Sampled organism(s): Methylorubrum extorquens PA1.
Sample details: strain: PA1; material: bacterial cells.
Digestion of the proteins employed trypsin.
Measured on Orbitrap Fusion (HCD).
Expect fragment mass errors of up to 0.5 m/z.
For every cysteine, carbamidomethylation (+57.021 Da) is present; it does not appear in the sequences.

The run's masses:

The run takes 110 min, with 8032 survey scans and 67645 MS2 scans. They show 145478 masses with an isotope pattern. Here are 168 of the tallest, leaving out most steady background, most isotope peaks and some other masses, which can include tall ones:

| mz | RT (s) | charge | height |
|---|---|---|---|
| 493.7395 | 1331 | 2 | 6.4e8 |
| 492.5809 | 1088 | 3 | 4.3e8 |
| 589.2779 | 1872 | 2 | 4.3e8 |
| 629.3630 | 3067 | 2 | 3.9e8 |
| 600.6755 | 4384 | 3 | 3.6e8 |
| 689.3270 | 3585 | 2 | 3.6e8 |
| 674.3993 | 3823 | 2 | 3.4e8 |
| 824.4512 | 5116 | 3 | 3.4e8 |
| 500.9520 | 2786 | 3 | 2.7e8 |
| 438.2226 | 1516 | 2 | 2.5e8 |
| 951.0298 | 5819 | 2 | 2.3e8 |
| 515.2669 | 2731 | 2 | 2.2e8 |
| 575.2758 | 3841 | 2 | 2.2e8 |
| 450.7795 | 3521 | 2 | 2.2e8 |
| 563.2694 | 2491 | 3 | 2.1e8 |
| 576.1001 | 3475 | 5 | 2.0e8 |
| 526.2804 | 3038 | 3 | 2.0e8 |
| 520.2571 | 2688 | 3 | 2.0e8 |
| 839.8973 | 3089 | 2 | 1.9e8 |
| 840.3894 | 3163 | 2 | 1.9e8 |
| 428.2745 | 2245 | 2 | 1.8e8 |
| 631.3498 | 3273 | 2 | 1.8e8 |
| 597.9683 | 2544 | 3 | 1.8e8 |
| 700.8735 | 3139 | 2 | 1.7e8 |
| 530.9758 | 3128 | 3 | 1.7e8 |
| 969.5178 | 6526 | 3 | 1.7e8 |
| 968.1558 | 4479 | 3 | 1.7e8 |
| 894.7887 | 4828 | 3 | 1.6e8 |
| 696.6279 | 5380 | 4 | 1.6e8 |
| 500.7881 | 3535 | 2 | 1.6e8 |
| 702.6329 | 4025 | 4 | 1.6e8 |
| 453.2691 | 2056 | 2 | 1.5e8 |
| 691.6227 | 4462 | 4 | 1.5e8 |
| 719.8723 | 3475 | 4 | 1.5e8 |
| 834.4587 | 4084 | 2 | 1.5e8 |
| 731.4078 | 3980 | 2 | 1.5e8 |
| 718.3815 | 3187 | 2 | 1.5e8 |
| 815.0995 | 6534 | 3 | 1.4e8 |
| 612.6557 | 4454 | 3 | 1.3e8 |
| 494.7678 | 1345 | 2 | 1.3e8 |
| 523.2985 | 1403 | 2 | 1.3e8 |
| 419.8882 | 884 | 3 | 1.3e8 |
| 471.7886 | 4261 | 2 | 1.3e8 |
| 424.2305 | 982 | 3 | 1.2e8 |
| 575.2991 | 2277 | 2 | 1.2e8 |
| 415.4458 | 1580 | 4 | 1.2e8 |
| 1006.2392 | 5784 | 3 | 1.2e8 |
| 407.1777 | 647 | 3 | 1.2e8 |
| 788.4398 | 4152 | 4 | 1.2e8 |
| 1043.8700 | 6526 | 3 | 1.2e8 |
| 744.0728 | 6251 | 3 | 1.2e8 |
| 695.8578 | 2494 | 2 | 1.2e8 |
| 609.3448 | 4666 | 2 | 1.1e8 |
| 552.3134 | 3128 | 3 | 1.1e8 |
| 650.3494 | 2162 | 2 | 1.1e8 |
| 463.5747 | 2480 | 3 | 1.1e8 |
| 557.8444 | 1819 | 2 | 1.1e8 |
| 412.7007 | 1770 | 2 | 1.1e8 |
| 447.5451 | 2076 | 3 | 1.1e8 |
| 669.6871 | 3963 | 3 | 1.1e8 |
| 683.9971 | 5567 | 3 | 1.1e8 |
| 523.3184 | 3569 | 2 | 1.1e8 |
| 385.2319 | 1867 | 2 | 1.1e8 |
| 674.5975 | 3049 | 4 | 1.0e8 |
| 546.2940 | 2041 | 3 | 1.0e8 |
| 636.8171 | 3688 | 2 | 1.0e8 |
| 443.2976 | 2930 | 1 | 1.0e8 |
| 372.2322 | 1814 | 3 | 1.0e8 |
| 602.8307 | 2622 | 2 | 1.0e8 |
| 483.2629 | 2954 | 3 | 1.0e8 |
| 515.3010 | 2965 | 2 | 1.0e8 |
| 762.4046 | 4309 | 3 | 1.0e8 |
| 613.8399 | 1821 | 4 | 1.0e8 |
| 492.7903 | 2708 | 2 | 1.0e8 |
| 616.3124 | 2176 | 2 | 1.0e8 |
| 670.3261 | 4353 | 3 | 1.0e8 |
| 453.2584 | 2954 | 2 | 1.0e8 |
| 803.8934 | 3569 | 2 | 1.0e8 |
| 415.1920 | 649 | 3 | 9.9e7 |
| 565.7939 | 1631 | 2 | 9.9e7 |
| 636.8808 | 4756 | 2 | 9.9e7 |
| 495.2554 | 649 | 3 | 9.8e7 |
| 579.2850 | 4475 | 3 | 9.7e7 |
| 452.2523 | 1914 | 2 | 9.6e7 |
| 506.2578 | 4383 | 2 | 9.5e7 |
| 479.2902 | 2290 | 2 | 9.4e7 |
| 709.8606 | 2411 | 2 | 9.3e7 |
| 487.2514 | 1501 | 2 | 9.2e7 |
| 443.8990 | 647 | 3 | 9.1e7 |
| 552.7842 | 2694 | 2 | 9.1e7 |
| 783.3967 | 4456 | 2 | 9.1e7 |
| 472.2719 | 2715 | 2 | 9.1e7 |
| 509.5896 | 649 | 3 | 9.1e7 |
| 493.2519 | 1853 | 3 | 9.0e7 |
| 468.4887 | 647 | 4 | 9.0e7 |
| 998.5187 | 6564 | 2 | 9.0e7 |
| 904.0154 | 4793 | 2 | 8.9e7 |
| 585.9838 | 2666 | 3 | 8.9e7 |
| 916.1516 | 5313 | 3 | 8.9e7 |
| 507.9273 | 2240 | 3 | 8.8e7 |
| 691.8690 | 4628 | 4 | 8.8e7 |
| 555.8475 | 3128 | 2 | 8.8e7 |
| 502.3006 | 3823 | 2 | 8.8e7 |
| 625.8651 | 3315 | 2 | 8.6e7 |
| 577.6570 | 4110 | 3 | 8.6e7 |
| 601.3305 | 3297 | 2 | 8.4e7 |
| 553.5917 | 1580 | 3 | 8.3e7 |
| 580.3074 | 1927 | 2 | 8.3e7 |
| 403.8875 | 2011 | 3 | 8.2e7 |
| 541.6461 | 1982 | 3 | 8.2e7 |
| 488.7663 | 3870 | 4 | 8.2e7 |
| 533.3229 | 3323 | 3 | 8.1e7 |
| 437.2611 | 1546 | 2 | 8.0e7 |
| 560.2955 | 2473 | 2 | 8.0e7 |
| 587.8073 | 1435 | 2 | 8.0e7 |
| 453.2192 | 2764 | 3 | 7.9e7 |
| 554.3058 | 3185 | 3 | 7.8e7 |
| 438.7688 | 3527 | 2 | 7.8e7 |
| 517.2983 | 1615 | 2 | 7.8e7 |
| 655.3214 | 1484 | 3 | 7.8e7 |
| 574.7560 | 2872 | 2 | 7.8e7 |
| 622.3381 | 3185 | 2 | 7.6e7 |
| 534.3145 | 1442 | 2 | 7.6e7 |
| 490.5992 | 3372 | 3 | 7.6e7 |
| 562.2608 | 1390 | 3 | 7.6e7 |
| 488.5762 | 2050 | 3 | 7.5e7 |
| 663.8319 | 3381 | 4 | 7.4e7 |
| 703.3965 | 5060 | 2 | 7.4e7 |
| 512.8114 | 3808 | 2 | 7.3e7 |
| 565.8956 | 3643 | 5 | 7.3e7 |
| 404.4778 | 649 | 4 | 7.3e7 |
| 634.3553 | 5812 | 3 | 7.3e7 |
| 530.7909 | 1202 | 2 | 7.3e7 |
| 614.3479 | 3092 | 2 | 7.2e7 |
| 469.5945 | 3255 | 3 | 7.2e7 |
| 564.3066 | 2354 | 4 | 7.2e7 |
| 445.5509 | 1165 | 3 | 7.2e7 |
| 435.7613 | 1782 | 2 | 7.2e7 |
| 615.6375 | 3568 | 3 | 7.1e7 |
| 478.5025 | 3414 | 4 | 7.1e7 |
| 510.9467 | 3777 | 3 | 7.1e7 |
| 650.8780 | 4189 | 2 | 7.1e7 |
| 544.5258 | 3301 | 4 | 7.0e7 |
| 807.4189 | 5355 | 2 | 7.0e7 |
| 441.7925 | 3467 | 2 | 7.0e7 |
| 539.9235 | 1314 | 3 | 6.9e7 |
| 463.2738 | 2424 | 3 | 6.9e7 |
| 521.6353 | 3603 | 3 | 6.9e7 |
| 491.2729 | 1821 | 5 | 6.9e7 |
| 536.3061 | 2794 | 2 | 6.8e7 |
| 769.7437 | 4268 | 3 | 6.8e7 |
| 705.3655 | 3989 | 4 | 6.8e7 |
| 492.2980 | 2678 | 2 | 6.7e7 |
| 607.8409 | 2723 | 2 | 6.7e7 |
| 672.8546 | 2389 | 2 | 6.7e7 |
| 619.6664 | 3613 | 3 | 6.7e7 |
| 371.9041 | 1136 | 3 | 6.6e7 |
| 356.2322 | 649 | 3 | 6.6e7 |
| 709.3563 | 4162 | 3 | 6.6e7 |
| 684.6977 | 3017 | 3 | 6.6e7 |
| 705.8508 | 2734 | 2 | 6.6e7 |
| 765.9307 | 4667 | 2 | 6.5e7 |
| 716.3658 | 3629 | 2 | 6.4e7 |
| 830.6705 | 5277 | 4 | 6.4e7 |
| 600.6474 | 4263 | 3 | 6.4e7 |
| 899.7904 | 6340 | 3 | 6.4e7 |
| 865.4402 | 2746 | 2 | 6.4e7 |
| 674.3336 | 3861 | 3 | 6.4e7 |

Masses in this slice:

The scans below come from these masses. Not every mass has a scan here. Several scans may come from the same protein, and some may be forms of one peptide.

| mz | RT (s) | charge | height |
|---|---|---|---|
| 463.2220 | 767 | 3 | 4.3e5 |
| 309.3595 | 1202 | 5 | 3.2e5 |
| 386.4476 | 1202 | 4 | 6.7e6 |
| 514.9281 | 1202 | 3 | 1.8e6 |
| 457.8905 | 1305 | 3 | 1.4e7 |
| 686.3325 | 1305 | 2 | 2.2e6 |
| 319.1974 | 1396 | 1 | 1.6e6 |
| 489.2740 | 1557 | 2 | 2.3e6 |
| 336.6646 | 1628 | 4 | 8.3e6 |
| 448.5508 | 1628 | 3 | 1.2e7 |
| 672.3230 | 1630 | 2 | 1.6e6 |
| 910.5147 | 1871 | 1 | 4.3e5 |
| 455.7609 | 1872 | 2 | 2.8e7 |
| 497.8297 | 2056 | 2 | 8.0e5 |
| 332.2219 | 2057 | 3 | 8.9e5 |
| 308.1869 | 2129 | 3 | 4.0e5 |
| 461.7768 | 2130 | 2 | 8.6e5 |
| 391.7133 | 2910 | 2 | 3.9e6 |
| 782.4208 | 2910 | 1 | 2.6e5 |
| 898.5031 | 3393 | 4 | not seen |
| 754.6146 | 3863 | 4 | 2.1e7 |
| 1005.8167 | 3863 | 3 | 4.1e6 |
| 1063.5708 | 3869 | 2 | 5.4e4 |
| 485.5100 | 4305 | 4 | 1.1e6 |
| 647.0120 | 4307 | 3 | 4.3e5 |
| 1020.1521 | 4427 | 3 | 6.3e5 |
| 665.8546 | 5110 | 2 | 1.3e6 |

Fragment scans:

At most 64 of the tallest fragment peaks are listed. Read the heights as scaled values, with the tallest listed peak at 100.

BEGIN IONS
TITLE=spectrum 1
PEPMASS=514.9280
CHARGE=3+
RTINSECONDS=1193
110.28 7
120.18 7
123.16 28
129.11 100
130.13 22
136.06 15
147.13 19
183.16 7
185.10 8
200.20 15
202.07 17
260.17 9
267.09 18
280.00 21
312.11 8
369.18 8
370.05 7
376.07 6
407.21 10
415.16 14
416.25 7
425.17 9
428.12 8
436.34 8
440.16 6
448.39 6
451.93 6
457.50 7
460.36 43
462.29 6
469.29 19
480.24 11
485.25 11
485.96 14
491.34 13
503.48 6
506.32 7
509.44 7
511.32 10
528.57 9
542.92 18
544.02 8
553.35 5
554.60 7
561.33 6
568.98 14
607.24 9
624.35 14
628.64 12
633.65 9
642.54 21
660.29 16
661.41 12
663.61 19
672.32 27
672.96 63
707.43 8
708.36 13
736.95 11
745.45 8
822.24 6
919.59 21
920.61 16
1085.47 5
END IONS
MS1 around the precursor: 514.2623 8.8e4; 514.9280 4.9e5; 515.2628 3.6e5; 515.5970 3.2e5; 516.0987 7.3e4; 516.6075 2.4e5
Explained peaks:
- y(1) +K, 147.13
- y(2) +I, 260.17
- y(3) +F, 407.21
- y(5) +YH, 707.43
- y(7) +PD, 919.59
- y(7)++, 460.36
- y(11)++, 672.32
- b(2) +AK, 200.20
- b(6), 624.35
- b(10)++, 568.98
- b(11)++ +F, 642.54
- b(2)-NH3, 183.16
- b(5)-H2O, 469.29
- y(1)-H2O or b(3)++, 129.11
- b(9)-H2O++ or y(12)+++, 491.34
- H immonium, 110.28
- F immonium, 120.18
- Y immonium, 136.06
- y(7) iso1, 920.61
Proposed peptide: AKGTEHPDYHFIK (firm)

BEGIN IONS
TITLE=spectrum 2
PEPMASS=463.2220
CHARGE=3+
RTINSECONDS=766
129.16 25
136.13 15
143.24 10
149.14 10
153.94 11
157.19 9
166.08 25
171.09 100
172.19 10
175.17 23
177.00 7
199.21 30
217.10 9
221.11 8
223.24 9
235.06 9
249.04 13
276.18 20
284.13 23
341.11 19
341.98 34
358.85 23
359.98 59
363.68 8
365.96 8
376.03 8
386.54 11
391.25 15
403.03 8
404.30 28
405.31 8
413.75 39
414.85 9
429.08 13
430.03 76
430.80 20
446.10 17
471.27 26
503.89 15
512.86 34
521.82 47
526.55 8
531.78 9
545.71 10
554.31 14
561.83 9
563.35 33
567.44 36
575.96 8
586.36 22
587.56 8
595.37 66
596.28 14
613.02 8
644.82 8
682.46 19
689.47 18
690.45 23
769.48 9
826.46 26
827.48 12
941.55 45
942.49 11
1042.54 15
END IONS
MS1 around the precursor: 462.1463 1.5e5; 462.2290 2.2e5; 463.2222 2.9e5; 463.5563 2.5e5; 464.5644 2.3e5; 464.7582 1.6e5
Explained peaks:
- y(1) +R, 175.17
- y(2) +T, 276.18
- y(3) +K, 404.30
- y(4) +Y, 567.44
- y(5) +D, 682.46
- y(5)++, 341.98
- y(6) +S, 769.48
- y(7) +G, 826.46
- y(7)++, 413.75
- y(8) +D, 941.55
- y(8)++, 471.27
- y(9) +T, 1042.54
- y(9)++, 521.82
- y(10)++ +M[Oxidation], 595.37
- y(11)++ +V, 644.82
- b(2) +VV, 199.21
- y(1)-H2O, 157.19
- a(2), 171.09
- Y immonium, 136.13
- y(3) iso1, 405.31
- y(7) iso1, 827.48
- y(8) iso1, 942.49
Proposed peptide: VVM[Oxidation]TDGSDYKTR (firm)

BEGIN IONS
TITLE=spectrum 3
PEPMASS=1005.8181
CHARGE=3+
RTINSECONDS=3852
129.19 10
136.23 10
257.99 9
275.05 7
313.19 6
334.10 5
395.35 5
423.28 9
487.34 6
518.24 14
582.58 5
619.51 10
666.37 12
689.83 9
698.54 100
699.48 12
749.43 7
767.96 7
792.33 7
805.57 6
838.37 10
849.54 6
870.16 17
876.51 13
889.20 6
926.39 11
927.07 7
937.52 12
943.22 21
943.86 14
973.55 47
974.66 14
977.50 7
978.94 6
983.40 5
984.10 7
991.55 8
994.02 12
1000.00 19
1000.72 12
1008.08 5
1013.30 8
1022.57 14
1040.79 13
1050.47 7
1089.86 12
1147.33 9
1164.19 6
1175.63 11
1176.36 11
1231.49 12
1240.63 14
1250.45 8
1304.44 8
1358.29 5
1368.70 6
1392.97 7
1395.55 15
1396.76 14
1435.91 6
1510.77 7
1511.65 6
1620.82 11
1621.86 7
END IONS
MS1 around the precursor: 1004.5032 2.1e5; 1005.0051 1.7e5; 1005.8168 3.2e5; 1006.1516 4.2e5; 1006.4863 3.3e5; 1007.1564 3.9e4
Explained peaks:
- y(5), 518.24
- y(6) +T, 619.51
- y(7) +W, 805.57
- y(8) +A, 876.51
- y(9) +P, 973.55
- y(9)++, 487.34
- y(13)++, 698.54
- y(14) +D, 1510.77
- y(16)++ +DI, 870.16
- y(17)++ +L, 926.39
- y(18)++ +N, 983.40
- y(20)++ +VL, 1089.86
- y(21)++ +D, 1147.33
- y(22)++ +G, 1175.63
- y(24)++ +KE, 1304.44
- y(26)+++ +YG, 943.22
- b(6), 666.37
- b(8) +GD, 838.37
- b(9) +V, 937.52
- b(10) +L, 1050.47
- b(15), 1620.82
- y(1)-H2O, 129.19
- prec-H2O+++, 1000.00
- Y immonium, 136.23
- y(9) iso1, 974.66
- y(14) iso1, 1511.65
- b(15) iso1, 1621.86
Proposed peptide: STYGKEGDVLNLDIDPSTHPAWTGGEQK (firm)

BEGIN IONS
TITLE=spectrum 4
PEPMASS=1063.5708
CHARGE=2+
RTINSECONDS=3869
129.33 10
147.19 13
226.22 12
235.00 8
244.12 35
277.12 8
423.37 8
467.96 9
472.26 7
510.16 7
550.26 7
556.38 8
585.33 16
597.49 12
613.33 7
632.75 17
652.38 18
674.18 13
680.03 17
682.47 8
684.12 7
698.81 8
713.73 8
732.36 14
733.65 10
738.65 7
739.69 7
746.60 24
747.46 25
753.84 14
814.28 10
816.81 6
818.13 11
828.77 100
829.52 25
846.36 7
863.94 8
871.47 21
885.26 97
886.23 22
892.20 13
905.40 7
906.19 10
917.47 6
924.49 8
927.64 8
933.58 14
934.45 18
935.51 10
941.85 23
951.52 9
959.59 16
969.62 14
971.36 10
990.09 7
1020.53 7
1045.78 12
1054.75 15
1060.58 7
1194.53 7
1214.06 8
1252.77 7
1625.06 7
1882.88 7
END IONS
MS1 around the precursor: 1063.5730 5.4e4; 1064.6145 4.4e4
Explained peaks: nothing assigned
Proposed peptide: no peptide assigned

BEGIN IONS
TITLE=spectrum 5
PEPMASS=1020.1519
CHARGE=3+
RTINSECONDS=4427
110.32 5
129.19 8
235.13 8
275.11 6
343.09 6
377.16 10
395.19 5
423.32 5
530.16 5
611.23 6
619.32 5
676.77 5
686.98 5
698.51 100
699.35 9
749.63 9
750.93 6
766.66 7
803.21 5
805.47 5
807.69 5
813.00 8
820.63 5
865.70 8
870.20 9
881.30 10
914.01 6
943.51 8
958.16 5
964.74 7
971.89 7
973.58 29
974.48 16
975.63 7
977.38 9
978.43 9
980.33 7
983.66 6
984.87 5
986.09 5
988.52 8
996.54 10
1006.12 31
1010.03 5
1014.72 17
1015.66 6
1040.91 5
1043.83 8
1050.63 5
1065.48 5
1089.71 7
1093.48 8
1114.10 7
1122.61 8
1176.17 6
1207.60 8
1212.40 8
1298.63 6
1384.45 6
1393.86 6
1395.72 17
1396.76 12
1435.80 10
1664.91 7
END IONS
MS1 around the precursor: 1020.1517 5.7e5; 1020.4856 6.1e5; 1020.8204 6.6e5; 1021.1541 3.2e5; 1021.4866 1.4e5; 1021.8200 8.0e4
Relative to scan 3, the neutral mass is about 43.00 Da heavier. Recurring here: that scan's y(6), y(7), y(9), y(13)++, y(18)++ and y(20)++. Moved by the same mass: scan 3's b(9) to 980.33, b(10) to 1093.48.
Explained peaks:
- y(2) +QK, 275.11
- y(6), 619.32
- y(7) +W, 805.47
- y(9) +PA, 973.58
- y(12) +STH, 1298.63
- y(13) +P, 1395.72
- y(13)++, 698.51
- y(18)++, 983.66
- y(20)++ +VL, 1089.71
- b(3) +[Carbamyl]-STY, 395.19
- b(9), 980.33
- b(10) +L, 1093.48
- b(11) +N, 1207.60
- b(13) +LD, 1435.80
- b(19)++, 1043.83
- y(1)-H2O, 129.19
- b(3)-H2O, 377.16
- y(16)++ or y(24)+++, 870.20
- b(8) or b(16)++, 881.30
- y(9) iso1, 974.48
- y(13) iso1, 1396.76
Proposed peptide: [Carbamyl]-STYGKEGDVLNLDIDPSTHPAWTGGEQK (fair)

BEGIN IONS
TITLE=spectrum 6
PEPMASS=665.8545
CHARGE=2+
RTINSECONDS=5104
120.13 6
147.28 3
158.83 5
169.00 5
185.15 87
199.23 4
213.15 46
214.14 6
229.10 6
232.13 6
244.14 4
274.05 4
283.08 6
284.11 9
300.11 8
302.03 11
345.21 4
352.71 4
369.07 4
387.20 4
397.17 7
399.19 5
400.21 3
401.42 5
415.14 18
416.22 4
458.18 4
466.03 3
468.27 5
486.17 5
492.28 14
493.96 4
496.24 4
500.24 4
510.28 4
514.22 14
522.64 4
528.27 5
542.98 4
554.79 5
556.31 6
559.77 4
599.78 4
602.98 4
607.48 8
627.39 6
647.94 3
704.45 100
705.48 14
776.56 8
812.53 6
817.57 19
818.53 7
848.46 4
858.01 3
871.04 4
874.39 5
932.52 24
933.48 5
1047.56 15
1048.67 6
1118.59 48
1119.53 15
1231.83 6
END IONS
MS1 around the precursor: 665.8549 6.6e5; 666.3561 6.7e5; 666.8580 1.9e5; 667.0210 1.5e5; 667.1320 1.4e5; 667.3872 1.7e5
Explained peaks:
- y(2) +GR, 232.13
- y(3) +L, 345.21
- y(4) +F, 492.28
- y(6) +PD, 704.45
- y(6)++, 352.71
- y(7) +L, 817.57
- y(8) +D, 932.52
- y(9) +D, 1047.56
- y(10) +A, 1118.59
- y(10)++, 559.77
- b(2) +VL, 213.15
- b(3) +A, 284.11
- b(4) +D, 399.19
- b(5) +D, 514.22
- b(6) +L, 627.39
- b(5)-H2O, 496.24
- a(2), 185.15
- F immonium, 120.13
- y(6) iso1, 705.48
- y(7) iso1, 818.53
- y(8) iso1, 933.48
- y(9) iso1, 1048.67
- y(10) iso1, 1119.53
Proposed peptide: VLADDLPDFLGR (firm)

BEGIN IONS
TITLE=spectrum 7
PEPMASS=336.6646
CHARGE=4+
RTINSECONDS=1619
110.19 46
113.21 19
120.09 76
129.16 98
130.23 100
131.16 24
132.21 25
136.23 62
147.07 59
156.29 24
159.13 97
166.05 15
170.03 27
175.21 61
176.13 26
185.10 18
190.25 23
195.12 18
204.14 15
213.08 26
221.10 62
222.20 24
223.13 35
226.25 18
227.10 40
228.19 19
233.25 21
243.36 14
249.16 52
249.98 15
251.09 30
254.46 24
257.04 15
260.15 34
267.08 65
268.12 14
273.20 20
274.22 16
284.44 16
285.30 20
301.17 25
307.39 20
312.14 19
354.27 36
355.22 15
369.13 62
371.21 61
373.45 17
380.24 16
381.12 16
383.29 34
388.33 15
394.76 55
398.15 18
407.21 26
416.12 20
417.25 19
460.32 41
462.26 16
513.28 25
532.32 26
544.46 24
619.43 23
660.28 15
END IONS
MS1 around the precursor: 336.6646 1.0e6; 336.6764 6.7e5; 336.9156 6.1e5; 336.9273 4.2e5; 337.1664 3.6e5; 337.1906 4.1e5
Relative to scan 1, the neutral mass is about 199.13 Da lighter. Recurring here: scan 1's y(1), y(2), y(3) and y(7)++.
Explained peaks:
- y(1) +K, 147.07
- y(2) +I, 260.15
- y(3) +F, 407.21
- y(4) +H, 544.46
- y(5)++ +Y, 354.27
- y(7)++ +PD, 460.32
- b(2) +GT, 159.13
- b(4)++ +EH, 213.08
- y(1)-H2O, 129.16
- H immonium, 110.19
- F immonium, 120.09
- Y immonium, 136.23
Proposed peptide: GTEHPDYHFIK (firm)

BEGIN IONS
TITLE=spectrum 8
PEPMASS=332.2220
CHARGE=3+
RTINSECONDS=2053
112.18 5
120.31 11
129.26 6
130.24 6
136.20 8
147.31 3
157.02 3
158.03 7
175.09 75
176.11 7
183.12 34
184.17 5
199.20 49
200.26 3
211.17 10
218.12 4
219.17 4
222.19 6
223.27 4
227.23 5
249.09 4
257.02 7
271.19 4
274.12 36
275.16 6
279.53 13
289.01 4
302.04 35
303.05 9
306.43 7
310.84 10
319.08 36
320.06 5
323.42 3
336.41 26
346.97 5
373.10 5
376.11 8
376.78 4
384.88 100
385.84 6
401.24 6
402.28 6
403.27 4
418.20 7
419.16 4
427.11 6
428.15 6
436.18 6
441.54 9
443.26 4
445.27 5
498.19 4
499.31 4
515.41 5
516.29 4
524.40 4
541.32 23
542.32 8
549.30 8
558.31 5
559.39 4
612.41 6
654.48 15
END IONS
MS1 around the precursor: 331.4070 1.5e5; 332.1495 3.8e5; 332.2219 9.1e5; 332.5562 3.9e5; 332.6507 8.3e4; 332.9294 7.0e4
Explained peaks:
- y(1) +R, 175.09
- y(3) +NR, 445.27
- y(4) +I, 558.31
- y(4)++, 279.53
- y(5)++ +I, 336.41
- y(6)++ +P, 384.88
- y(7)++ +L, 441.54
- b(2) +IL, 227.23
- y(4)-NH3, 541.32
- y(5)-NH3, 654.48
- a(2), 199.20
- y(4)-NH3 iso1, 542.32
Proposed peptide: ILPIINRR (firm)

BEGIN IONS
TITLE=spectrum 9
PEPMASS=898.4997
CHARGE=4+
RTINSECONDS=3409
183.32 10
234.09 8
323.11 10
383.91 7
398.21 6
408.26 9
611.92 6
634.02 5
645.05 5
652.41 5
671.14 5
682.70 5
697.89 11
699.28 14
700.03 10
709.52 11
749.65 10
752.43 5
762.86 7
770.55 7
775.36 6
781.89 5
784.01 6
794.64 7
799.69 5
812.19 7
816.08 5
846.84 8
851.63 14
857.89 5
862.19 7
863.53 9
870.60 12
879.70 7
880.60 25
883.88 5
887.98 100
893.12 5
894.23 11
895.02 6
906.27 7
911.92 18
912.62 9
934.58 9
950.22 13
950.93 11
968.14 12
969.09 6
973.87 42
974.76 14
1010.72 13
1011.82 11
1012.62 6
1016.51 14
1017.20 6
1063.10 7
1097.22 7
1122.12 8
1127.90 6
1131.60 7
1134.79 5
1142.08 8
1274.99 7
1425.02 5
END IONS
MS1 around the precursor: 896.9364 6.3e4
Explained peaks: nothing assigned
Proposed peptide: unassigned

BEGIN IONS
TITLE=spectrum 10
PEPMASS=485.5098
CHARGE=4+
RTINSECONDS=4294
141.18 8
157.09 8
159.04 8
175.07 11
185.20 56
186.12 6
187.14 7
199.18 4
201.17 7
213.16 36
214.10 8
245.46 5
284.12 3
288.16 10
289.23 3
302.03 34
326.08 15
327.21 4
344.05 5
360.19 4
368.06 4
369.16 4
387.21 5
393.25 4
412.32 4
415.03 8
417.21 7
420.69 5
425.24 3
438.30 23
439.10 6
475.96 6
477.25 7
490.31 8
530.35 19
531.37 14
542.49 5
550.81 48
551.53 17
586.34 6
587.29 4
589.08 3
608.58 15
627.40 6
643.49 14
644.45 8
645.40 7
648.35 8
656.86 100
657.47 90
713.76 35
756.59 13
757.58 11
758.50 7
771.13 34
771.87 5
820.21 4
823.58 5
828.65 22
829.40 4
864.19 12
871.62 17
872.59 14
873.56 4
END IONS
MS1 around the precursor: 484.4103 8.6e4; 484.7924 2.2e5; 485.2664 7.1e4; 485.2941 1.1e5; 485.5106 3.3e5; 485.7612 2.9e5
Compared with scan 6, this peptide measures about 608.32 Da heavier. The peaks in common include scan 6's b(2) and b(3). Moved by the same mass, divided by the ion's charge: that scan's y(10)++ to 864.19 (y(15)++ here).
Explained peaks:
- y(1) +R, 175.07
- y(3) +AF, 393.25
- y(4) +P, 490.31
- y(8)++, 477.25
- y(10)++ +DF, 608.58
- y(11)+++ +P, 438.30
- y(12)++ +L, 713.76
- y(13)++ +D, 771.13
- y(14)++ +D, 828.65
- y(15)++ +A, 864.19
- b(2) +VL, 213.16
- b(3) +A, 284.12
- y(1)-H2O, 157.09
- a(2), 185.20
- y(11)++ or b(12)++, 656.86
Proposed peptide: VLADDLPDFLGRHPAFR (firm)

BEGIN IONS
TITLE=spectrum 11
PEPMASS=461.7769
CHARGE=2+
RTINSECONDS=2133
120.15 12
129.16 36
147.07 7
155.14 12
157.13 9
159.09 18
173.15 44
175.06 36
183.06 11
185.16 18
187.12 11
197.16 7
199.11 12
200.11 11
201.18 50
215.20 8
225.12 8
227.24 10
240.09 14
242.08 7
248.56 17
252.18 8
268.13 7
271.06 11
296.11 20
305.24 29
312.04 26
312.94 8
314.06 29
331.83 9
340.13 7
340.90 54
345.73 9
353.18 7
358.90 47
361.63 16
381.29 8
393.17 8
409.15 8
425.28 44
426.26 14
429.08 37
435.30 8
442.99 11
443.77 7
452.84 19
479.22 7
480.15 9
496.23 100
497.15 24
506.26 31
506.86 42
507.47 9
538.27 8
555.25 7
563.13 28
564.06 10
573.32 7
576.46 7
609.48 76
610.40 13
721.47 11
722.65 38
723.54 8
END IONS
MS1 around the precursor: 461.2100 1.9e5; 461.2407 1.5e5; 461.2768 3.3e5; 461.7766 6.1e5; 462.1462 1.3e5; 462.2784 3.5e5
Explained peaks:
- y(1) +R, 175.06
- y(2) +H, 312.04
- y(3) +L, 425.28
- y(4) +A, 496.23
- y(5) +L, 609.48
- y(5)++, 305.24
- y(6) +L, 722.65
- b(2) +EA, 201.18
- b(3) +L, 314.06
- y(1)-H2O, 157.13
- y(4)-NH3, 479.22
- b(2)-H2O, 183.06
- b(3)-H2O, 296.11
- b(4)-H2O, 409.15
- a(2), 173.15
- prec-H2O++, 452.84
- y(3) iso1, 426.26
- y(4) iso1, 497.15
- y(5) iso1, 610.40
- y(6) iso1, 723.54
Proposed peptide: EALLALHR (firm)

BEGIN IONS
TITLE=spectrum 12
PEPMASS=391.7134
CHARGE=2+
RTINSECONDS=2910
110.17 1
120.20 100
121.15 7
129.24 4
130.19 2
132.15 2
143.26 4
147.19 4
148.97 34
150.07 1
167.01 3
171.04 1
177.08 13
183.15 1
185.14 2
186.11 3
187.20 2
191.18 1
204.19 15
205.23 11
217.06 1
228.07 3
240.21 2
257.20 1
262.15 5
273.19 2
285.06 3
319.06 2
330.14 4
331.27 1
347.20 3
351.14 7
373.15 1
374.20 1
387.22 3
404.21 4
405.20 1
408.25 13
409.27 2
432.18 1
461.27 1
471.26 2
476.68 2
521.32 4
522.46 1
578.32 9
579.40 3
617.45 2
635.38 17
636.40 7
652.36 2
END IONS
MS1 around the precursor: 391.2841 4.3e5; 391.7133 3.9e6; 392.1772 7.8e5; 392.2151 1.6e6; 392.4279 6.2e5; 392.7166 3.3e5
Explained peaks:
- y(1) +K, 147.19
- y(2) +G, 204.19
- y(3) +F, 351.14
- y(4) +G, 408.25
- y(5) +L, 521.32
- y(6) +G, 578.32
- y(7) +G, 635.38
- b(3) +FGG, 262.15
- y(2)-H2O, 186.11
- a(2), 177.08
- a(4), 347.20
- a(5), 404.21
- y(4) iso1, 409.27
- y(5) iso1, 522.46
Proposed peptide: FGGLGFGK (firm)

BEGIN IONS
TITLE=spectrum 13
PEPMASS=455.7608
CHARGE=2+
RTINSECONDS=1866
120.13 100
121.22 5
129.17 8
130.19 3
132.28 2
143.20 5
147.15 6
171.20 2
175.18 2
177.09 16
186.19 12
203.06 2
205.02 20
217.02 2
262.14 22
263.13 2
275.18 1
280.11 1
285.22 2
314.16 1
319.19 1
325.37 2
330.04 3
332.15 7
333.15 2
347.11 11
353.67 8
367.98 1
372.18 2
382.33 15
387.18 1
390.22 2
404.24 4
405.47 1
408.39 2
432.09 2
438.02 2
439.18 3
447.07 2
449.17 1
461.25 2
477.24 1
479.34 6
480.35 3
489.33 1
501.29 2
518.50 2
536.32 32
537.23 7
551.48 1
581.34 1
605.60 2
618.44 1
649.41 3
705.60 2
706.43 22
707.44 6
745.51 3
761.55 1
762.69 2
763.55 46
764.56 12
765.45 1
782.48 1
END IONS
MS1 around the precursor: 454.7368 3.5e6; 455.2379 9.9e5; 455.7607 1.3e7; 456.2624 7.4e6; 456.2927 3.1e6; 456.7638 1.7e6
Against scan 12, the neutral mass is about 128.09 Da heavier. Recurring here: scan 12's b(3) and y(1). Shifted by that mass: that scan's y(2) to 332.15 (y(3) here), y(3) to 479.34 (y(4) here), y(4) to 536.32 (y(5) here), y(5) to 649.41 (y(6) here), y(6) to 706.43 (y(7) here).
Explained peaks:
- y(1) +K, 147.15
- y(3) +GK, 332.15
- y(4) +F, 479.34
- y(5) +G, 536.32
- y(6) +L, 649.41
- y(7) +G, 706.43
- y(7)++, 353.67
- y(8) +G, 763.55
- y(8)++, 382.33
- b(2) +FG, 205.02
- b(3) +G, 262.14
- y(1)-H2O, 129.17
- y(8)-H2O, 745.51
- a(2), 177.09
- a(5), 404.24
- y(5) iso1, 537.23
- y(7) iso1, 707.44
- y(8) iso1, 764.56
Proposed peptide: FGGLGFGKK (firm)

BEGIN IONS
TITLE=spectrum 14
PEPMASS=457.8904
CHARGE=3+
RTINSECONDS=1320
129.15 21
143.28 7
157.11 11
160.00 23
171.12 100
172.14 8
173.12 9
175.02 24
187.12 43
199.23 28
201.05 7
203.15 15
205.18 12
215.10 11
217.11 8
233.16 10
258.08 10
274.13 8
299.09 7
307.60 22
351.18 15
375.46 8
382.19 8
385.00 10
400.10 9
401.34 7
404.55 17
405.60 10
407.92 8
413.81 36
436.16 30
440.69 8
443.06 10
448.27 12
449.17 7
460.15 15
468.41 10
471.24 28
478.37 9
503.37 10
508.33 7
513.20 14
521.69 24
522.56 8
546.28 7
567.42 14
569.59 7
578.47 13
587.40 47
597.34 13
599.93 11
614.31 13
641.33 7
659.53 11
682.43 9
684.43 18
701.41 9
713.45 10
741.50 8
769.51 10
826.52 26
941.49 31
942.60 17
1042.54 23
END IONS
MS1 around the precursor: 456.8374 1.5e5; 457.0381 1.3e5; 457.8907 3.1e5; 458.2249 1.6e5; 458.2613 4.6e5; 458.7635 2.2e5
Against scan 2, the neutral mass is about 15.99 Da lighter. Recurring here: that scan's y(5), y(6), y(7), y(7)++, y(8), y(8)++, y(9) and y(9)++. Shifted by that mass, divided by the ion's charge: that scan's y(10)++ to 587.40.
Explained peaks:
- y(4), 567.42
- y(5) +D, 682.43
- y(6) +S, 769.51
- y(7) +G, 826.52
- y(7)++, 413.81
- y(8) +D, 941.49
- y(8)++, 471.24
- y(9) +T, 1042.54
- y(9)++, 521.69
- y(10)++ +M, 587.40
- b(2) +VV, 199.23
- b(5) +MTD, 546.28
- y(10)-H2O++, 578.47
- a(2), 171.12
- y(8) iso1, 942.60
Proposed peptide: VVMTDGSDYKTR (firm)

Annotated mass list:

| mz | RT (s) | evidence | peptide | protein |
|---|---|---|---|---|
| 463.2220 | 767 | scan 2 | VVM[Oxidation]TDGSDYKTR | rpmE |
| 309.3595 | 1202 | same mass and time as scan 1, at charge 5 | AKGTEHPDYHFIK | rpmE |
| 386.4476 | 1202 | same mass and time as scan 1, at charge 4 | AKGTEHPDYHFIK | rpmE |
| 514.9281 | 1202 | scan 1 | AKGTEHPDYHFIK | rpmE |
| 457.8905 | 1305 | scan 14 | VVMTDGSDYKTR | rpmE |
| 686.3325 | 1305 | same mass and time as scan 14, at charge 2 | VVMTDGSDYKTR | rpmE |
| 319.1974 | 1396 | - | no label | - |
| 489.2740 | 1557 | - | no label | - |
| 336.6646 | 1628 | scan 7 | GTEHPDYHFIK | rpmE |
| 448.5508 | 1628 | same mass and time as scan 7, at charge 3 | GTEHPDYHFIK | rpmE |
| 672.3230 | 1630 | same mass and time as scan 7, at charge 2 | GTEHPDYHFIK | rpmE |
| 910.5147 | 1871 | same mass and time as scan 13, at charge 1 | FGGLGFGKK | rpmE |
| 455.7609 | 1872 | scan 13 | FGGLGFGKK | rpmE |
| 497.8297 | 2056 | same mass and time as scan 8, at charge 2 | ILPIINRR | HPr family phosphocarrier protein (A0A1S1P253) |
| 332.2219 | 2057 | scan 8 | ILPIINRR | HPr family phosphocarrier protein (A0A1S1P253) |
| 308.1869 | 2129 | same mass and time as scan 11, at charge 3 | EALLALHR | Nonribosomal peptide synthetase MxaA (A0AAX3WF14) |
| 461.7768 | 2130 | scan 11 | EALLALHR | Nonribosomal peptide synthetase MxaA (A0AAX3WF14) |
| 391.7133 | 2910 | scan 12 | FGGLGFGK | rpmE |
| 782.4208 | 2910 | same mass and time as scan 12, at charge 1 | FGGLGFGK | rpmE |
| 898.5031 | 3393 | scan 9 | no label | - |
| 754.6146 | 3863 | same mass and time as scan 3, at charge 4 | STYGKEGDVLNLDIDPSTHPAWTGGEQK | rpmE |
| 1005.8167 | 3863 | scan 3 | STYGKEGDVLNLDIDPSTHPAWTGGEQK | rpmE |
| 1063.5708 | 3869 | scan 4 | no label | - |
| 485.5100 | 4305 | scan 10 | VLADDLPDFLGRHPAFR | Nonribosomal peptide synthetase MxaA (A0AAX3WF14) |
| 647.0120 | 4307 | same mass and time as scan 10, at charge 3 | VLADDLPDFLGRHPAFR | Nonribosomal peptide synthetase MxaA (A0AAX3WF14) |
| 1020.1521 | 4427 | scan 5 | [Carbamyl]-STYGKEGDVLNLDIDPSTHPAWTGGEQK (uncertain) | rpmE, if the peptide is right |
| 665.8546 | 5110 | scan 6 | VLADDLPDFLGR | Nonribosomal peptide synthetase MxaA (A0AAX3WF14) |

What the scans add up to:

- Scans 1, 2, 3, 7, 12, 13 and 14: 6 peptides of 50S ribosomal protein L31 (rpmE, A0A1S1P7M3, Methylorubrum extorquens). These scans cover residues 9-61 and 76-84 of its 84 residues. Scan 5 may belong here too.
- Scans 6, 10 and 11: 3 peptides of Nonribosomal peptide synthetase MxaA (KEC54_23240, A0AAX3WF14, Methylorubrum extorquens). These scans cover residues 226-233 and 243-259 of its 307 residues.